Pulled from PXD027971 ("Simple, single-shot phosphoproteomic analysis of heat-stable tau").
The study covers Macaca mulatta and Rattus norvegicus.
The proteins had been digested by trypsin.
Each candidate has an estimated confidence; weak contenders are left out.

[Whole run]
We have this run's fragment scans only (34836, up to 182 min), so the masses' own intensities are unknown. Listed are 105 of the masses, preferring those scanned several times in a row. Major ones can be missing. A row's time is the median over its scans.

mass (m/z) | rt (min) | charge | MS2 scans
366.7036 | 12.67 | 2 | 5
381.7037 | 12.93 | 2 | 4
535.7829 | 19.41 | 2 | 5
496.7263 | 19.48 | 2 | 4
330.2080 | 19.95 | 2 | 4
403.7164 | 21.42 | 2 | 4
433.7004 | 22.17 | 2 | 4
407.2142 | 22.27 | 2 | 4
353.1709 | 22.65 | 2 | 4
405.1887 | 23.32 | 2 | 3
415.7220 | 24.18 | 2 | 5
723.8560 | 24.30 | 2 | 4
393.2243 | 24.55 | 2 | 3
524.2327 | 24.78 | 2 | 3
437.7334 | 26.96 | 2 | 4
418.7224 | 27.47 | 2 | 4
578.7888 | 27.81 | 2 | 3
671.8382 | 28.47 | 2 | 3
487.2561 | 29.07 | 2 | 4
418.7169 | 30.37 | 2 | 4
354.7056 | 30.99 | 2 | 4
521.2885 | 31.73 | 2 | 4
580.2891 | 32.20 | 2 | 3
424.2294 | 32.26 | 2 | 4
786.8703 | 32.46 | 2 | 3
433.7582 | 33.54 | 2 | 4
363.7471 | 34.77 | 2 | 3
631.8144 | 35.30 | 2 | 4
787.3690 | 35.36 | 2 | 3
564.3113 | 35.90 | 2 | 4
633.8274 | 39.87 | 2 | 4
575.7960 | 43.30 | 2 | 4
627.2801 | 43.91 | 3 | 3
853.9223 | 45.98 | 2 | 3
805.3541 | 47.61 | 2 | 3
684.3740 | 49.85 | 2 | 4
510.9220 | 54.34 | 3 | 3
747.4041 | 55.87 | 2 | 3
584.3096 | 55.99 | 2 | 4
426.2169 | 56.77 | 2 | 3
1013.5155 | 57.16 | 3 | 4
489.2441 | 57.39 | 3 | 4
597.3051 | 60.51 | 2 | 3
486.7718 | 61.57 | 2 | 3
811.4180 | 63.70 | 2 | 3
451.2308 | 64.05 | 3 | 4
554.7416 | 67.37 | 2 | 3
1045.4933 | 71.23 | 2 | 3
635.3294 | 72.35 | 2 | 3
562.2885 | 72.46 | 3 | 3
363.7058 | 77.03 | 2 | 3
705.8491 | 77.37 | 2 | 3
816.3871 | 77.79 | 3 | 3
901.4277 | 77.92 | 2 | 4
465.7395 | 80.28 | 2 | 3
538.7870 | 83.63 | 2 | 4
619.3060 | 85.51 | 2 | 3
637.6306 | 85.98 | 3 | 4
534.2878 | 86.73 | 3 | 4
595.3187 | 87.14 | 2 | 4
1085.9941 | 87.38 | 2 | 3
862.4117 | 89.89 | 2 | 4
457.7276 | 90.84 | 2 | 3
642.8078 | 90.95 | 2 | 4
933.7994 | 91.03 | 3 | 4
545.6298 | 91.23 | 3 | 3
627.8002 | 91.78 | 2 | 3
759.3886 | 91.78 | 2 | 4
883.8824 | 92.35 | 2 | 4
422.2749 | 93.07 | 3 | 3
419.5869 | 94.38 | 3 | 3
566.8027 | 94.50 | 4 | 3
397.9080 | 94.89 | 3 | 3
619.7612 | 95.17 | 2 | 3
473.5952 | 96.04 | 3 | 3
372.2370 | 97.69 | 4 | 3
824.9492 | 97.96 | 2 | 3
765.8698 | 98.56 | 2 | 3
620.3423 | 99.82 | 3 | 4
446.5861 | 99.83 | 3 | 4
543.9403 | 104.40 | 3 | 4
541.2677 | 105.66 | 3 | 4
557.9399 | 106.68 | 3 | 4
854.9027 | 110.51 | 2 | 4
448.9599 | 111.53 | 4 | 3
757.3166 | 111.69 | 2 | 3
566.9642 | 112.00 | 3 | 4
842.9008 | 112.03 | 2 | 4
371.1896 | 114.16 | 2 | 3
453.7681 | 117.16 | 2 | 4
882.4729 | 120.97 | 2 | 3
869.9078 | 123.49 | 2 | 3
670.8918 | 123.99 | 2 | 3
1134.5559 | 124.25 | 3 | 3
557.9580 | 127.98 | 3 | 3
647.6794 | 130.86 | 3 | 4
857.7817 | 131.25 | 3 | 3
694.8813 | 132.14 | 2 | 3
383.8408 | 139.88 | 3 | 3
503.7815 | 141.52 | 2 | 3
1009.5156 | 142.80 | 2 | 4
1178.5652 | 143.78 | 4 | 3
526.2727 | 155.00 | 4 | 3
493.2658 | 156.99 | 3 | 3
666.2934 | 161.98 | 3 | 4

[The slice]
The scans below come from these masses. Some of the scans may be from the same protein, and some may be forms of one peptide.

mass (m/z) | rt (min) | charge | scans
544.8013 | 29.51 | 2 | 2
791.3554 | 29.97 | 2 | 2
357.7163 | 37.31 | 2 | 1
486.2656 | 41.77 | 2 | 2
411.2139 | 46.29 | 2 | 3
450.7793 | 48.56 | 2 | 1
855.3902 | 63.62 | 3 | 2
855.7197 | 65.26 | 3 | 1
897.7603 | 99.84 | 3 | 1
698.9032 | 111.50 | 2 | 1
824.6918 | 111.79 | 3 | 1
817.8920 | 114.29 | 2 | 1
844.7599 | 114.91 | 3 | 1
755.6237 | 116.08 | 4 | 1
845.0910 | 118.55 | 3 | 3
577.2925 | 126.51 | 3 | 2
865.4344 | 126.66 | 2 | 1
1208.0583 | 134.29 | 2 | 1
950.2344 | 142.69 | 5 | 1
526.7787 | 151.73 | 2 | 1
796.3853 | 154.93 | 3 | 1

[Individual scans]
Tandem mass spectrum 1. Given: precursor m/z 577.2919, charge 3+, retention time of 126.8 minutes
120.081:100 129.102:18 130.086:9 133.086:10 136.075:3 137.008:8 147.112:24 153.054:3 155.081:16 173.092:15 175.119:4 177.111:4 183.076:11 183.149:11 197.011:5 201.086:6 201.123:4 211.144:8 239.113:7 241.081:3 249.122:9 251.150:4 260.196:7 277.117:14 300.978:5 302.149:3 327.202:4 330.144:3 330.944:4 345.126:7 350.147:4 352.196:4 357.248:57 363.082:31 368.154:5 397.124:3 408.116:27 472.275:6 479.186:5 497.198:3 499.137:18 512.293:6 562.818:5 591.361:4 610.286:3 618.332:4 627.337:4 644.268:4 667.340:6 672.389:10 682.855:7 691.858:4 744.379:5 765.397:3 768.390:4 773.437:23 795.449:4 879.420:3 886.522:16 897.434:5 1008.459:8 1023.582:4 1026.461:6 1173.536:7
Ion assignments:
120.08: Imm-F
357.25: y3
147.11: y1
773.44: y7
129.10: y1-H2O
886.52: y8
173.09: a2
277.12: FE internal
183.08: b2-H2O
183.15: PL-CO internal
672.39: y6
130.09: y1-NH3
249.12: FE-CO internal
211.14: PL internal
260.20: y2
239.11: TH internal
682.86: y12-H2O++
201.09: b2
472.28: y4
512.29: y9++
562.82: y10++
368.15: ETH internal
251.15: HL internal
691.86: y12++
350.15: ETH-H2O internal
627.34: y11++
618.33: y11-H2O++
201.12: SL internal
1023.58: y9
352.20: THL internal
765.40: y13++
330.14: b3-H2O
497.20: EETH internal
Candidate: EAFEETHLTSLDPLK
Probability correct: 99%

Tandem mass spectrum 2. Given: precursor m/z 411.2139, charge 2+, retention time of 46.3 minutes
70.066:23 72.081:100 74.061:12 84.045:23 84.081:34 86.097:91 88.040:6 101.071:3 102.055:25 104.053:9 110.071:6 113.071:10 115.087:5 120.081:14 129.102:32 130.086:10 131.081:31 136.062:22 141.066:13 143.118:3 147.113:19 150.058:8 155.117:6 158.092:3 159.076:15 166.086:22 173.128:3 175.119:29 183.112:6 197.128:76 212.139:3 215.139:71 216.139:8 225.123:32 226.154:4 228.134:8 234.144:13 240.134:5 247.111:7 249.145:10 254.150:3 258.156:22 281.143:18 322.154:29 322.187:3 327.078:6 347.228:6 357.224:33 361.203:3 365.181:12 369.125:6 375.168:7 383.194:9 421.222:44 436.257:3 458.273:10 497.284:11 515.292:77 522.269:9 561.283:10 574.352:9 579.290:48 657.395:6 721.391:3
Ion assignments: no assignments
Candidate: no confident match

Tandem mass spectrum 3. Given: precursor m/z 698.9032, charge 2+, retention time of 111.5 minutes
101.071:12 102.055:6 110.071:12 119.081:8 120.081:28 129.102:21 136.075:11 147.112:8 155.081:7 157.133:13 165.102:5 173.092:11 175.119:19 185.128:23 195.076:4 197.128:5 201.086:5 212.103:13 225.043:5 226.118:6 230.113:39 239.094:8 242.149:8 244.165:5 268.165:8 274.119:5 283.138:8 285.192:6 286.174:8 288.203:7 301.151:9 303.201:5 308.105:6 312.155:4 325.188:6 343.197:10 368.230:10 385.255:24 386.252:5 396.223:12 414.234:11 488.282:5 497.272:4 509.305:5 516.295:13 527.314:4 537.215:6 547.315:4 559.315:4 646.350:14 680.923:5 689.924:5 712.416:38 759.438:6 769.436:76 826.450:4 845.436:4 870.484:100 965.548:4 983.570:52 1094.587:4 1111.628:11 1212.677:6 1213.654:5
Ion assignments:
870.48: y8
769.44: y7
983.57: y9
230.11: TQ internal
712.42: y6
385.26: y3
185.13: b2
175.12: y1
157.13: a2
516.30: y4
212.10: TQ-H2O internal
101.07: Imm-Q
396.22: b4-H2O
173.09: AT internal
414.23: b4
1111.63: y10
343.20: TQL internal
368.23: y3-NH3
301.15: ATQ internal
268.17: b3-H2O
242.15: QL internal
283.14: ATQ-H2O internal
286.17: b3
288.20: y2
155.08: GP internal
1212.68: y11
325.19: TQL-H2O internal
509.31: b5-H2O
197.13: PV internal
527.31: b5
547.32: y10-H2O++
Candidate: LATQLTGPVMPIR
Probability correct: 99%

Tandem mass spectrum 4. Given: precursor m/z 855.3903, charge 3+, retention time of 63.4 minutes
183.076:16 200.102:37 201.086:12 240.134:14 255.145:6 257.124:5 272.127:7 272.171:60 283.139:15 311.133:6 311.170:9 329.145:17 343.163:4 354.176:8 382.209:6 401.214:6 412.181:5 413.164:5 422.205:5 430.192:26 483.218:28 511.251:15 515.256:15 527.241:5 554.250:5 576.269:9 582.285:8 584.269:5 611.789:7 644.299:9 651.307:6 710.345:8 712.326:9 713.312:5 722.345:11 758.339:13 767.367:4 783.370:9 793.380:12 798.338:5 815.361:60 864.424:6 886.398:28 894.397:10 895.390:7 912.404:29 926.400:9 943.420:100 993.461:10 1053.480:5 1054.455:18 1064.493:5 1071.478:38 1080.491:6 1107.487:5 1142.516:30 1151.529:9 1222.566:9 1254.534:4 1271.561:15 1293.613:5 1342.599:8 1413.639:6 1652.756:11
Ion assignments:
943.42: y9
272.17: y2
815.36: y7
1071.48: y10
200.10: b2
1142.52: y11
912.40: b9
483.22: PGQAE internal
886.40: y8
430.19: b4
1054.46: y10-NH3
329.15: b3
183.08: b2-NH3
511.25: PAAAAE internal
283.14: PGQ internal
1271.56: y12
515.26: y4
240.13: PAA internal
758.34: y6
201.09: AE internal
1652.76: y17
894.40: b9-H2O
1151.53: b12
1222.57: b13
644.30: y5
712.33: b7
926.40: y9-NH3
311.17: PAAA internal
1342.60: y13
354.18: PGQA internal
255.15: y2-NH3
401.21: y3
1413.64: y14
1080.49: b11
382.21: PAAAA internal
311.13: b3-H2O
798.34: y7-NH3
527.24: b5
413.16: b4-NH3
584.27: b6
1293.61: b14
257.12: GQA internal
412.18: b4-H2O
1254.53: y12-NH3
Candidate: AQETPGQAEPAAAAEAQGAGNENEPR
Probability correct: 99%

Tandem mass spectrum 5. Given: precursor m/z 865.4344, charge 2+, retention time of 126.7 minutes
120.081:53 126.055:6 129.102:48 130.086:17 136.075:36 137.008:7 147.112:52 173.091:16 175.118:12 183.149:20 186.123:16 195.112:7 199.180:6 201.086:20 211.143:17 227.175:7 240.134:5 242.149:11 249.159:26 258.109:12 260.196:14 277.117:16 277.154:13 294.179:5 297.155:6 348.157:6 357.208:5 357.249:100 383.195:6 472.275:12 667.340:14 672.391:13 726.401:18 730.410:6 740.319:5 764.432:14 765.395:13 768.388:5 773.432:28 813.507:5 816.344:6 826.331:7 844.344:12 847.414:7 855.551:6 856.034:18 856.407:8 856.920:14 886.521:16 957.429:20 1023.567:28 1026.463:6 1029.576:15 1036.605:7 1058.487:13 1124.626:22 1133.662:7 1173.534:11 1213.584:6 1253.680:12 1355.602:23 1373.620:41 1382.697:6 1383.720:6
Same neutral mass as scan 1, in a different charge state and at about the same time. The peaks in common include scan 1's y1, y2, y3, y4, y6, y7, y8 and y13++.
Ion assignments:
357.25: y3
120.08: Imm-F
147.11: y1
129.10: y1-H2O
1373.62: b12
773.43: y7
1355.60: b12-H2O
1124.63: y10
957.43: b8
183.15: PL-CO internal
201.09: b2
130.09: y1-NH3
211.14: PL internal
173.09: a2
277.12: FE internal
886.52: y8
260.20: y2
856.92: precursor-NH3++
765.40: y13++
672.39: y6
844.34: b7
1253.68: y11
472.28: y4
826.33: b7-H2O
816.34: a7
348.16: b3
Candidate: EAFEETHLTSLDPLK
Probability correct: 99%

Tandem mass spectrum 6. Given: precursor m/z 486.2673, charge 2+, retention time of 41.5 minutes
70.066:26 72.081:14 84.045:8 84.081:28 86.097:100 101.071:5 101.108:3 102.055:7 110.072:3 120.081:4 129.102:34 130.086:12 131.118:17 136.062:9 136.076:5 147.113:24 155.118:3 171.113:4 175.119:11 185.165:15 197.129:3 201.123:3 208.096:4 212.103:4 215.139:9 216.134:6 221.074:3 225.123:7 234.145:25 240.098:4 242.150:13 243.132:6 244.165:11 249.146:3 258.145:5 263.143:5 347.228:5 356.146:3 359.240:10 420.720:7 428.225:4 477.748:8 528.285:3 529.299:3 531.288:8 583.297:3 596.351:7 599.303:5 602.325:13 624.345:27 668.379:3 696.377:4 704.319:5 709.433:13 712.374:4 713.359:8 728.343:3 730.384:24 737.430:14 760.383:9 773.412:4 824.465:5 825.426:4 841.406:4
Ion assignments:
86.10: Imm-L/I
730.38: y7
242.15: b2
602.33: y6
175.12: y1
359.24: y3
531.29: y5
477.75: precursor-NH3++
84.05: Imm-Q-NH3
713.36: y7-NH3
225.12: b2-NH3
420.72: y8-H2O++
101.07: Imm-Q
712.37: y7-H2O
Candidate: LQQAGDALR
Probability correct: 99%

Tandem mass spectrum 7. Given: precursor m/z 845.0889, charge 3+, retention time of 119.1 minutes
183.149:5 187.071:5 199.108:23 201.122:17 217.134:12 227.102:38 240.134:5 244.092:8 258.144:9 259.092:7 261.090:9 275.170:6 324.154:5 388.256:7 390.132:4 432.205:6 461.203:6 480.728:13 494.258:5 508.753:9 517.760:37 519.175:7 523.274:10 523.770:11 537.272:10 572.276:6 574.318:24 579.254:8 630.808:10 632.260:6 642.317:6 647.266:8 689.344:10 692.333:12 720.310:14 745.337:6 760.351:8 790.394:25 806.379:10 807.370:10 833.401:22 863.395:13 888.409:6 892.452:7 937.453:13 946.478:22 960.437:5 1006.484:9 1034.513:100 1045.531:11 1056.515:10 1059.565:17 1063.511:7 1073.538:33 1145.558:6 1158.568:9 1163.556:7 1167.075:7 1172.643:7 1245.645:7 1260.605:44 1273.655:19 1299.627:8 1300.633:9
Ion assignments:
1034.51: y9
1260.61: y11
227.10: PE internal
517.76: y9++
790.39: y7
574.32: y5
199.11: TP internal
946.48: y17++
1273.66: b12
201.12: b2
937.45: y8
692.33: PSQEHL internal
689.34: y6
630.81: y11++
258.14: y2-NH3
508.75: y9-H2O++
1158.57: y21-NH3++
1006.48: b9
647.27: PFTN(+0.98)GE internal
579.25: PSQEH internal
1167.08: y21++
388.26: y3
1163.56: y10
1063.51: b10
892.45: b8
1145.56: y10-H2O
642.32: b6
461.20: PFTN(+0.98) internal
275.17: y2
572.28: b11-NH3++
187.07: GE internal
324.15: PEP internal
Candidate: VTPSQEHLNGPLPEPFTN(+0.98)GEIQK
Probability correct: 99%

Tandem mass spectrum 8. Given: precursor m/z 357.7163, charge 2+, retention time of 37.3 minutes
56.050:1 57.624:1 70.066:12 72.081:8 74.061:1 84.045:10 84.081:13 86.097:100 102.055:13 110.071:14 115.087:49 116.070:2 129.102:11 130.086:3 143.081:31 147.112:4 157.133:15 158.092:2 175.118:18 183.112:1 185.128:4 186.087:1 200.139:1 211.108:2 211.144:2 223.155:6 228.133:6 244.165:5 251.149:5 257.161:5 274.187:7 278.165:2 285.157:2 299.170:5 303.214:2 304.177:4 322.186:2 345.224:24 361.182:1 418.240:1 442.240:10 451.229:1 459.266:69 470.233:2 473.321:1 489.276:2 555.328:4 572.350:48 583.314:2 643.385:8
Ion assignments:
86.10: Imm-L/I
459.27: y4
115.09: a2
572.35: y5
143.08: b2
345.22: y3
175.12: y1
157.13: AL-CO internal
442.24: y4-NH3
72.08: Imm-V
643.39: y6
274.19: y2
228.13: LN internal
299.17: ALN internal
257.16: y2-NH3
185.13: AL internal
555.33: y5-NH3
158.09: y1-NH3
278.17: y5-NH3++
285.16: NAV internal
186.09: NA internal
200.14: LN-CO internal
Candidate: AALNAVR
Probability correct: 95%
Probable co-eluting peptide: HIAEEADRK [z=3] - y1 147.11, b2 251.15, y2 303.21, b3 322.19, y3 418.24, b4 451.23, y4 489.28

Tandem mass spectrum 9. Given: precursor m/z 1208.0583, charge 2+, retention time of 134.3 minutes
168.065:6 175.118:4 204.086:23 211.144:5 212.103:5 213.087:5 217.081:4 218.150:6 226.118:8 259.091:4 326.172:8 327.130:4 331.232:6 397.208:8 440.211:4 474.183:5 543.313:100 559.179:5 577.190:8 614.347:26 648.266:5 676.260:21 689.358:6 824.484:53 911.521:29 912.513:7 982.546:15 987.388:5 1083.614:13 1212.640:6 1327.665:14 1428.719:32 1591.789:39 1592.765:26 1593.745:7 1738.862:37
Ion assignments: no assignments
Candidate: unassigned

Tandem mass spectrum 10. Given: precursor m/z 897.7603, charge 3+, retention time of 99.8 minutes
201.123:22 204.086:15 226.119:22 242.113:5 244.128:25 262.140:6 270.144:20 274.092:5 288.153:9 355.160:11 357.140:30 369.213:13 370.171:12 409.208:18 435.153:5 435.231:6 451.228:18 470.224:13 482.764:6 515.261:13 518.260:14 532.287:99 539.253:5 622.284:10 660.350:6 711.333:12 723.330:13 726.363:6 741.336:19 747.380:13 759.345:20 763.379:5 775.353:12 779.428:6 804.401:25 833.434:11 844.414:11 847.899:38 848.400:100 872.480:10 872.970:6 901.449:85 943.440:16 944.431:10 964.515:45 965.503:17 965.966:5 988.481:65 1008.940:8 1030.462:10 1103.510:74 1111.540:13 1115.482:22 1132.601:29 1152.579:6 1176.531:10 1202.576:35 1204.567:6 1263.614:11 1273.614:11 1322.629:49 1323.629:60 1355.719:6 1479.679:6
Ion assignments: no assignments
Candidate: none found

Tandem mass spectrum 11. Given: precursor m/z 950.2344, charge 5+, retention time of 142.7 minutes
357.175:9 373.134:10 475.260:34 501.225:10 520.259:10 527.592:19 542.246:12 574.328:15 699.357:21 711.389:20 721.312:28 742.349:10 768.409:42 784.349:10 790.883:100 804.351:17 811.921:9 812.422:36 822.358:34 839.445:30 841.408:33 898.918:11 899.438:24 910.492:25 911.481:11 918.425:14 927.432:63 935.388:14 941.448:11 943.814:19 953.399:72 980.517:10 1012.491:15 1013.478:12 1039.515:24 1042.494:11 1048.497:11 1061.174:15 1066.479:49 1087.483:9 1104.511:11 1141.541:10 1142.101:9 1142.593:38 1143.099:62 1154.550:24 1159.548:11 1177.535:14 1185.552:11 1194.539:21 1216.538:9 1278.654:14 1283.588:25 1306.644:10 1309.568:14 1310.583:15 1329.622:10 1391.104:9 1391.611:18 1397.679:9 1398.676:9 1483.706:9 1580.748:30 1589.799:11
Ion assignments: no assignments
Candidate: not identified

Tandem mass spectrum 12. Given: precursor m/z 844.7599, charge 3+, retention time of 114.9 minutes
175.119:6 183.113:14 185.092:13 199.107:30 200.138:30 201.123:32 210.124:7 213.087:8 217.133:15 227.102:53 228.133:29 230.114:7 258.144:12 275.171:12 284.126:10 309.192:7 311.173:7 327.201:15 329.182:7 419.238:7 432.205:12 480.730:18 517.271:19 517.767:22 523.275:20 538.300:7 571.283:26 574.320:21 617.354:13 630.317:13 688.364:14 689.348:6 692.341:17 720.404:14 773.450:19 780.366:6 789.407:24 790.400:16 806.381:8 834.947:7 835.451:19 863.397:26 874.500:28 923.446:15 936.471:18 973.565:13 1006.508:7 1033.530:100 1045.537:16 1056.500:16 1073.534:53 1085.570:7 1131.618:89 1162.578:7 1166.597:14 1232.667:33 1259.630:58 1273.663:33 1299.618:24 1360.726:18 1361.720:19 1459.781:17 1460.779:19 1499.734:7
Relative to scan 7, the neutral mass is about 0.99 Da lighter. Recurring here: scan 7's b2, b12, y2 and y5. Shifted by that mass, divided by the ion's charge: scan 7's y6 to 688.36, y7 to 789.41, y8 to 936.47, y9 to 1033.53, y9++ to 517.27.
Ion assignments:
1033.53: y9
1259.63: y11
1273.66: b12
201.12: b2
789.41: y7
574.32: y5
517.27: y9++
936.47: y8
692.34: PSQEHL internal
790.40: b15-NH3++
183.11: b2-H2O
1166.60: y21++
688.36: y6
630.32: y11++
258.14: y2-NH3
275.17: y2
1162.58: y10
1006.51: b9
1499.73: b14
Candidate: VTPSQEHLNGPLPEPFTNGEIQK
Probability correct: 90%

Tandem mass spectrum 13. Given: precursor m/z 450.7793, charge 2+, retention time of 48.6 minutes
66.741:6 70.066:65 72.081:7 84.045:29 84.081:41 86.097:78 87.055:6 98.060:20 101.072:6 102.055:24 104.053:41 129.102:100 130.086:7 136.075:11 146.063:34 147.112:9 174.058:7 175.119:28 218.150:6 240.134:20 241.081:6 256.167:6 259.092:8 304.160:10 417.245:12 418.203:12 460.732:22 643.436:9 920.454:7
Ion assignments:
86.10: Imm-L/I
84.08: Imm-K-NH3
84.05: Imm-E-H2O
175.12: y1
102.06: Imm-E
417.25: y3
304.16: y2
Candidate: KILELER
Probability correct: 25%

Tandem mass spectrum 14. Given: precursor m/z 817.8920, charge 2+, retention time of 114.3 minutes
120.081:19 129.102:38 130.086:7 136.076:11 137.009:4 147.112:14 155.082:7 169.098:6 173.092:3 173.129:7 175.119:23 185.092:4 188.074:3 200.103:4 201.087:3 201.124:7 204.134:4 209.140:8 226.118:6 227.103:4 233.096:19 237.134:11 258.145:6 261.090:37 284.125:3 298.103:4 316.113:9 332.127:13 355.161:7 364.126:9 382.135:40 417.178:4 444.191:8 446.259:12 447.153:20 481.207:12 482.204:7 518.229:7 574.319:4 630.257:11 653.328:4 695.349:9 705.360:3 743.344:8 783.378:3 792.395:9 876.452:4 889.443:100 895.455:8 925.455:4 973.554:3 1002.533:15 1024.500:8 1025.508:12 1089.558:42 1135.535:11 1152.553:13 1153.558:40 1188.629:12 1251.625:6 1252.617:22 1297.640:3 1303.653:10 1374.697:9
Ion assignments:
889.44: y8
1089.56: y10
129.10: y1-H2O
261.09: b2
447.15: b4
233.10: a2
1002.53: y9
147.11: y1
332.13: b3
1188.63: y11
446.26: y4
630.26: PSMQGE internal
1303.65: y12
316.11: EAD internal
792.40: y7
1374.70: y13
444.19: PSMQ internal
173.13: SL-CO internal
201.12: SL internal
130.09: y1-NH3
185.09: PS internal
298.10: EAD-H2O internal
574.32: y5
201.09: EA internal
705.36: y6
173.09: EA-CO internal
Candidate: MEADVSLPSMQGELK
Probability correct: 99%

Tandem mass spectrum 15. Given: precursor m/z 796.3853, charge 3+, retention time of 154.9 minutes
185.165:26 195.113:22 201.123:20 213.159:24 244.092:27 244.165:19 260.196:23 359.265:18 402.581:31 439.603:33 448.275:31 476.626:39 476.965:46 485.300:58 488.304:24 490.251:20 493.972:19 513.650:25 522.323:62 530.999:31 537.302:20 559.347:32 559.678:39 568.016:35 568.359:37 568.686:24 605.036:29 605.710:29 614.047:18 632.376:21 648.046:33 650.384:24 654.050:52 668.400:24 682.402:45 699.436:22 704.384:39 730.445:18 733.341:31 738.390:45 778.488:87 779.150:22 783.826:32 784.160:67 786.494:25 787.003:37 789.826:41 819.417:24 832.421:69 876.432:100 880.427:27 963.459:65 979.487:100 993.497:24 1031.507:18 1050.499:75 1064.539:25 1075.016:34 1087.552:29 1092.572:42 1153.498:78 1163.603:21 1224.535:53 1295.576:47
Ion assignments:
979.49: b9
876.43: y8
1153.50: y11
1050.50: y10
832.42: b8
963.46: y9
1224.54: y12
1295.58: y13
1092.57: b10
704.38: y6
733.34: b7
244.09: DGA internal
488.30: y4
819.42: y7
260.20: y2
1163.60: b11
490.25: b9++
359.27: y3
Candidate: VKFDDGAVFLAACSSGDTDEVLK
Probability correct: 99%

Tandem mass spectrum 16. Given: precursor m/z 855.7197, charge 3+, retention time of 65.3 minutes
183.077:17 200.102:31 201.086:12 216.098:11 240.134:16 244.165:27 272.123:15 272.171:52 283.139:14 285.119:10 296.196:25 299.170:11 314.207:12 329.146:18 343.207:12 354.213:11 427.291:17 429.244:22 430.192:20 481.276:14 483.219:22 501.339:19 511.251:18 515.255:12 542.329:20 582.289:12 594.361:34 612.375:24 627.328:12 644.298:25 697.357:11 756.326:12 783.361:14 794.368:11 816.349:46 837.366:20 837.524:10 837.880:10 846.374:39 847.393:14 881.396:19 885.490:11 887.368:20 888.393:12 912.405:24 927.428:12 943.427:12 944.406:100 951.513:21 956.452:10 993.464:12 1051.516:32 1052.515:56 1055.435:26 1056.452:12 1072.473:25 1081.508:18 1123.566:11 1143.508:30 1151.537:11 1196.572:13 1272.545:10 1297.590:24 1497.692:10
Compared with scan 4, the neutral mass is about 0.99 Da heavier. Recurring here: that scan's b2, b3, b4, b9, b12, y2, y4 and y5. Shifted by that mass: scan 4's y7 to 816.35, y9 to 944.41, y10 to 1072.47, y11 to 1143.51, y12 to 1272.55.
Ion assignments:
944.41: y9
272.17: y2
816.35: y7
200.10: b2
1143.51: y11
1055.44: y10-NH3
1072.47: y10
644.30: y5
912.41: b9
483.22: PGQAE internal
430.19: b4
329.15: b3
511.25: PAAAAE internal
183.08: b2-NH3
240.13: PAA internal
272.12: AAE internal
783.36: b8
283.14: PGQ internal
515.26: y4
927.43: y19++
1151.54: b12
1272.55: y12
Candidate: AQETPGQAEPAAAAEAQGAGN(+0.98)ENEPR
Probability correct: 98%

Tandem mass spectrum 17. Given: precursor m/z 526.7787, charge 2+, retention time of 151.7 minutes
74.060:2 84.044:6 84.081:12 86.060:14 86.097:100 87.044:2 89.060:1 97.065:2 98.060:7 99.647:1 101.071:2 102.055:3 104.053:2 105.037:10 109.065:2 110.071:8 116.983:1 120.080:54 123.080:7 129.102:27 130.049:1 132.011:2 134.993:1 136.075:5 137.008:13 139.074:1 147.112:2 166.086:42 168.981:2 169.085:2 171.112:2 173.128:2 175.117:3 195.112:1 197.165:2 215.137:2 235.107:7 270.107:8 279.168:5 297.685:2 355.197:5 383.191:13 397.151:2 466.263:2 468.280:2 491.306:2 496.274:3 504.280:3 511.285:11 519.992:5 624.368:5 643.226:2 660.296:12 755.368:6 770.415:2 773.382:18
Ion assignments: no assignments
Candidate: none found

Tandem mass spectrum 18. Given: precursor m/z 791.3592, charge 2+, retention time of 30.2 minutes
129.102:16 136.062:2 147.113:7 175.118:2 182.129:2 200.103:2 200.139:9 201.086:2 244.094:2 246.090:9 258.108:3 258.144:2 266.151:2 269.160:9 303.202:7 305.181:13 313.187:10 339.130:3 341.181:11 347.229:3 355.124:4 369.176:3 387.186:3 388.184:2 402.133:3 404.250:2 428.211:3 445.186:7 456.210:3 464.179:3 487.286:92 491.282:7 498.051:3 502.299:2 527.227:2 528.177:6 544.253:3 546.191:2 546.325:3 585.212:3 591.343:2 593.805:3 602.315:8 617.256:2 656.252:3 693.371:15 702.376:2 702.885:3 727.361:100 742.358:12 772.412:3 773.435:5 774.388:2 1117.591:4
Ion assignments: no assignments
Candidate: unknown

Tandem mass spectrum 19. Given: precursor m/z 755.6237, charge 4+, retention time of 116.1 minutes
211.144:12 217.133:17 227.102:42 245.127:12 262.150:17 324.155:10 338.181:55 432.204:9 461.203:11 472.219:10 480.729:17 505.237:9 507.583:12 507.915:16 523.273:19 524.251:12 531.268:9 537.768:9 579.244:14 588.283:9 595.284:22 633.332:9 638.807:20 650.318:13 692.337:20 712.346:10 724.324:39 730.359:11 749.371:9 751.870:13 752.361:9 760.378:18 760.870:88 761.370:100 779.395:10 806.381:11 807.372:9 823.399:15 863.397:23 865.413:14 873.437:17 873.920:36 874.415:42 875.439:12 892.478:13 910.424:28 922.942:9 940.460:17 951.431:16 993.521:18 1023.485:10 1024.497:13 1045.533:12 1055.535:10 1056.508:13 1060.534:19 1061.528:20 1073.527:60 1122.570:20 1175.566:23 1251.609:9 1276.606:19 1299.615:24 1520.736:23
Against scan 7, the neutral mass is about 486.22 Da heavier. Moved by the same mass, divided by the ion's charge: that scan's y5 to 1060.53 (y9 here), y6 to 1175.57 (y10 here), y7 to 1276.61 (y11 here), y9 to 1520.74 (y13 here), y9++ to 760.87 (y13++ here).
Ion assignments:
761.37: y13++ M+1
760.87: y13++
874.42: y15++ M+1
227.10: PE internal
873.92: y15++
1175.57: y10
1520.74: y13
692.34: PSQEHL internal
638.81: y11++
1061.53: y9 M+1
1060.53: y9
1276.61: y11
940.46: y25+++
262.15: y2
507.92: y13+++ M+1
865.41: y15-NH3++
751.87: y13-H2O++
245.13: y2-NH3
211.14: PL internal
507.58: y13+++
461.20: PFTN(+0.98) internal
712.35: y12++
324.16: PEP internal
633.33: y5
752.36: y13-NH3++
588.28: y10++
505.24: y4
Candidate: VTPSQEHLNGPLPEPFTN(+0.98)GEIQKENSR
Probability correct: 50%
Other candidates: VTPSQEHLNGPLPEPFTNGEIQ(+0.98)KENSR [20%]
The doubt is over which residue is modified.

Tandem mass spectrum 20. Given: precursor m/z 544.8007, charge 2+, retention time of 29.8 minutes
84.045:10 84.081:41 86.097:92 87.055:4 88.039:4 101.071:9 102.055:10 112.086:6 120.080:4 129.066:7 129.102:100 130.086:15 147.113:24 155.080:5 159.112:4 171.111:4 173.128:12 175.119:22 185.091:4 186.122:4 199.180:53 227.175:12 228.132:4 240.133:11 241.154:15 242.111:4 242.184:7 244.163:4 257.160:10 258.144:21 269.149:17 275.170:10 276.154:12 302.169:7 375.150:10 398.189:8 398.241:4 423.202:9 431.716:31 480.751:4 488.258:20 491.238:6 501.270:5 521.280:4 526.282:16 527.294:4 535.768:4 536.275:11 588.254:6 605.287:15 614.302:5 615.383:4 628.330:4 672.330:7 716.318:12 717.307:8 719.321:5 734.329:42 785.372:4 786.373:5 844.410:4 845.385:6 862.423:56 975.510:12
Ion assignments:
129.10: y1-H2O
86.10: Imm-L/I
862.42: y7
199.18: a2
734.33: y6
84.08: Imm-K-NH3
431.72: y7++
147.11: y1
258.14: y2-NH3
488.26: y8++
130.09: y1-NH3
605.29: y5
975.51: y8
716.32: y6-H2O
227.18: b2
102.06: Imm-E
275.17: y2
257.16: y2-H2O
84.05: Imm-E-H2O
423.20: y7-NH3++
101.07: Imm-Q
717.31: y6-NH3
242.18: LK internal
87.06: Imm-N
844.41: y7-H2O
Candidate: ILKENSEQK
Probability correct: 99%

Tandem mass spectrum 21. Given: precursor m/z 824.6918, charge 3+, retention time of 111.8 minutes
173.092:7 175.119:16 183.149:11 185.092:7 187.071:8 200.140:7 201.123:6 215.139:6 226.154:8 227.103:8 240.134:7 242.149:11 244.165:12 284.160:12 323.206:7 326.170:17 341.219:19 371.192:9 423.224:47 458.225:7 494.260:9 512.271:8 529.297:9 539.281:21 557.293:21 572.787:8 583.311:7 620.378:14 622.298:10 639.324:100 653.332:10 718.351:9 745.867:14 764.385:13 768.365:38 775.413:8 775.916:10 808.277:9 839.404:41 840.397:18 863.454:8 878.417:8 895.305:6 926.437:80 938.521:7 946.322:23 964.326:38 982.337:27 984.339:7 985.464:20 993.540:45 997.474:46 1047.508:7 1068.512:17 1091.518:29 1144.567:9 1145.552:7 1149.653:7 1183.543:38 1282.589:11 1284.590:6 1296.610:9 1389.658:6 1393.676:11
Ion assignments: no assignments
Candidate: no reliable match

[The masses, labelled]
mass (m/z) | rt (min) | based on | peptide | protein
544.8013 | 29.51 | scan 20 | ILKENSEQK | ERMN
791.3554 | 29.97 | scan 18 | unassigned | -
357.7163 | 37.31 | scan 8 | AALNAVR | NHERF1
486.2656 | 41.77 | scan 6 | LQQAGDALR | C19orf25
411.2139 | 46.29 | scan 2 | unassigned | -
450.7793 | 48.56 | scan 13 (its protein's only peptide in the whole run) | KILELER (only a guess) | Tsks, if the peptide is right (rests on one peptide)
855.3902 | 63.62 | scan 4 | AQETPGQAEPAAAAEAQGAGNENEPR | NHERF1
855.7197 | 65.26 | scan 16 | AQETPGQAEPAAAAEAQGAGN(+0.98)ENEPR | NHERF1
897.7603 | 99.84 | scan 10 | unassigned | -
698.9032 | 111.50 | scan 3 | LATQLTGPVMPIR | RPL13
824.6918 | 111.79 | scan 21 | unassigned | -
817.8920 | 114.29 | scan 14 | MEADVSLPSMQGELK | AHNAK2
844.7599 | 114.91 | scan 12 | VTPSQEHLNGPLPEPFTNGEIQK | NHERF1
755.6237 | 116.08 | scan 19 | VTPSQEHLNGPLPEPFTN(+0.98)GEIQKENSR (uncertain) | NHERF1, if the peptide is right
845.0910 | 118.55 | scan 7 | VTPSQEHLNGPLPEPFTN(+0.98)GEIQK | NHERF1
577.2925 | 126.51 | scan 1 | EAFEETHLTSLDPLK | PNPO
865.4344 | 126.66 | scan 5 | EAFEETHLTSLDPLK | PNPO
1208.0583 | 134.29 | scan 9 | unassigned | -
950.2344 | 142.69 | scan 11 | unassigned | -
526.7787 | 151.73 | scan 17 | unassigned | -
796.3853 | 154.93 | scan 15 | VKFDDGAVFLAACSSGDTDEVLK | PPP1R12A

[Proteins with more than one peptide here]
- Scans 4, 7, 8, 12 and 16: 3 peptides of Na(+)/H(+) exchange regulatory cofactor NHE-RF1 (NHERF1, F6TPX1). These scans cover residues 81-87, 113-138 and 273-295 of its 387 residues. Scan 19 may belong here too.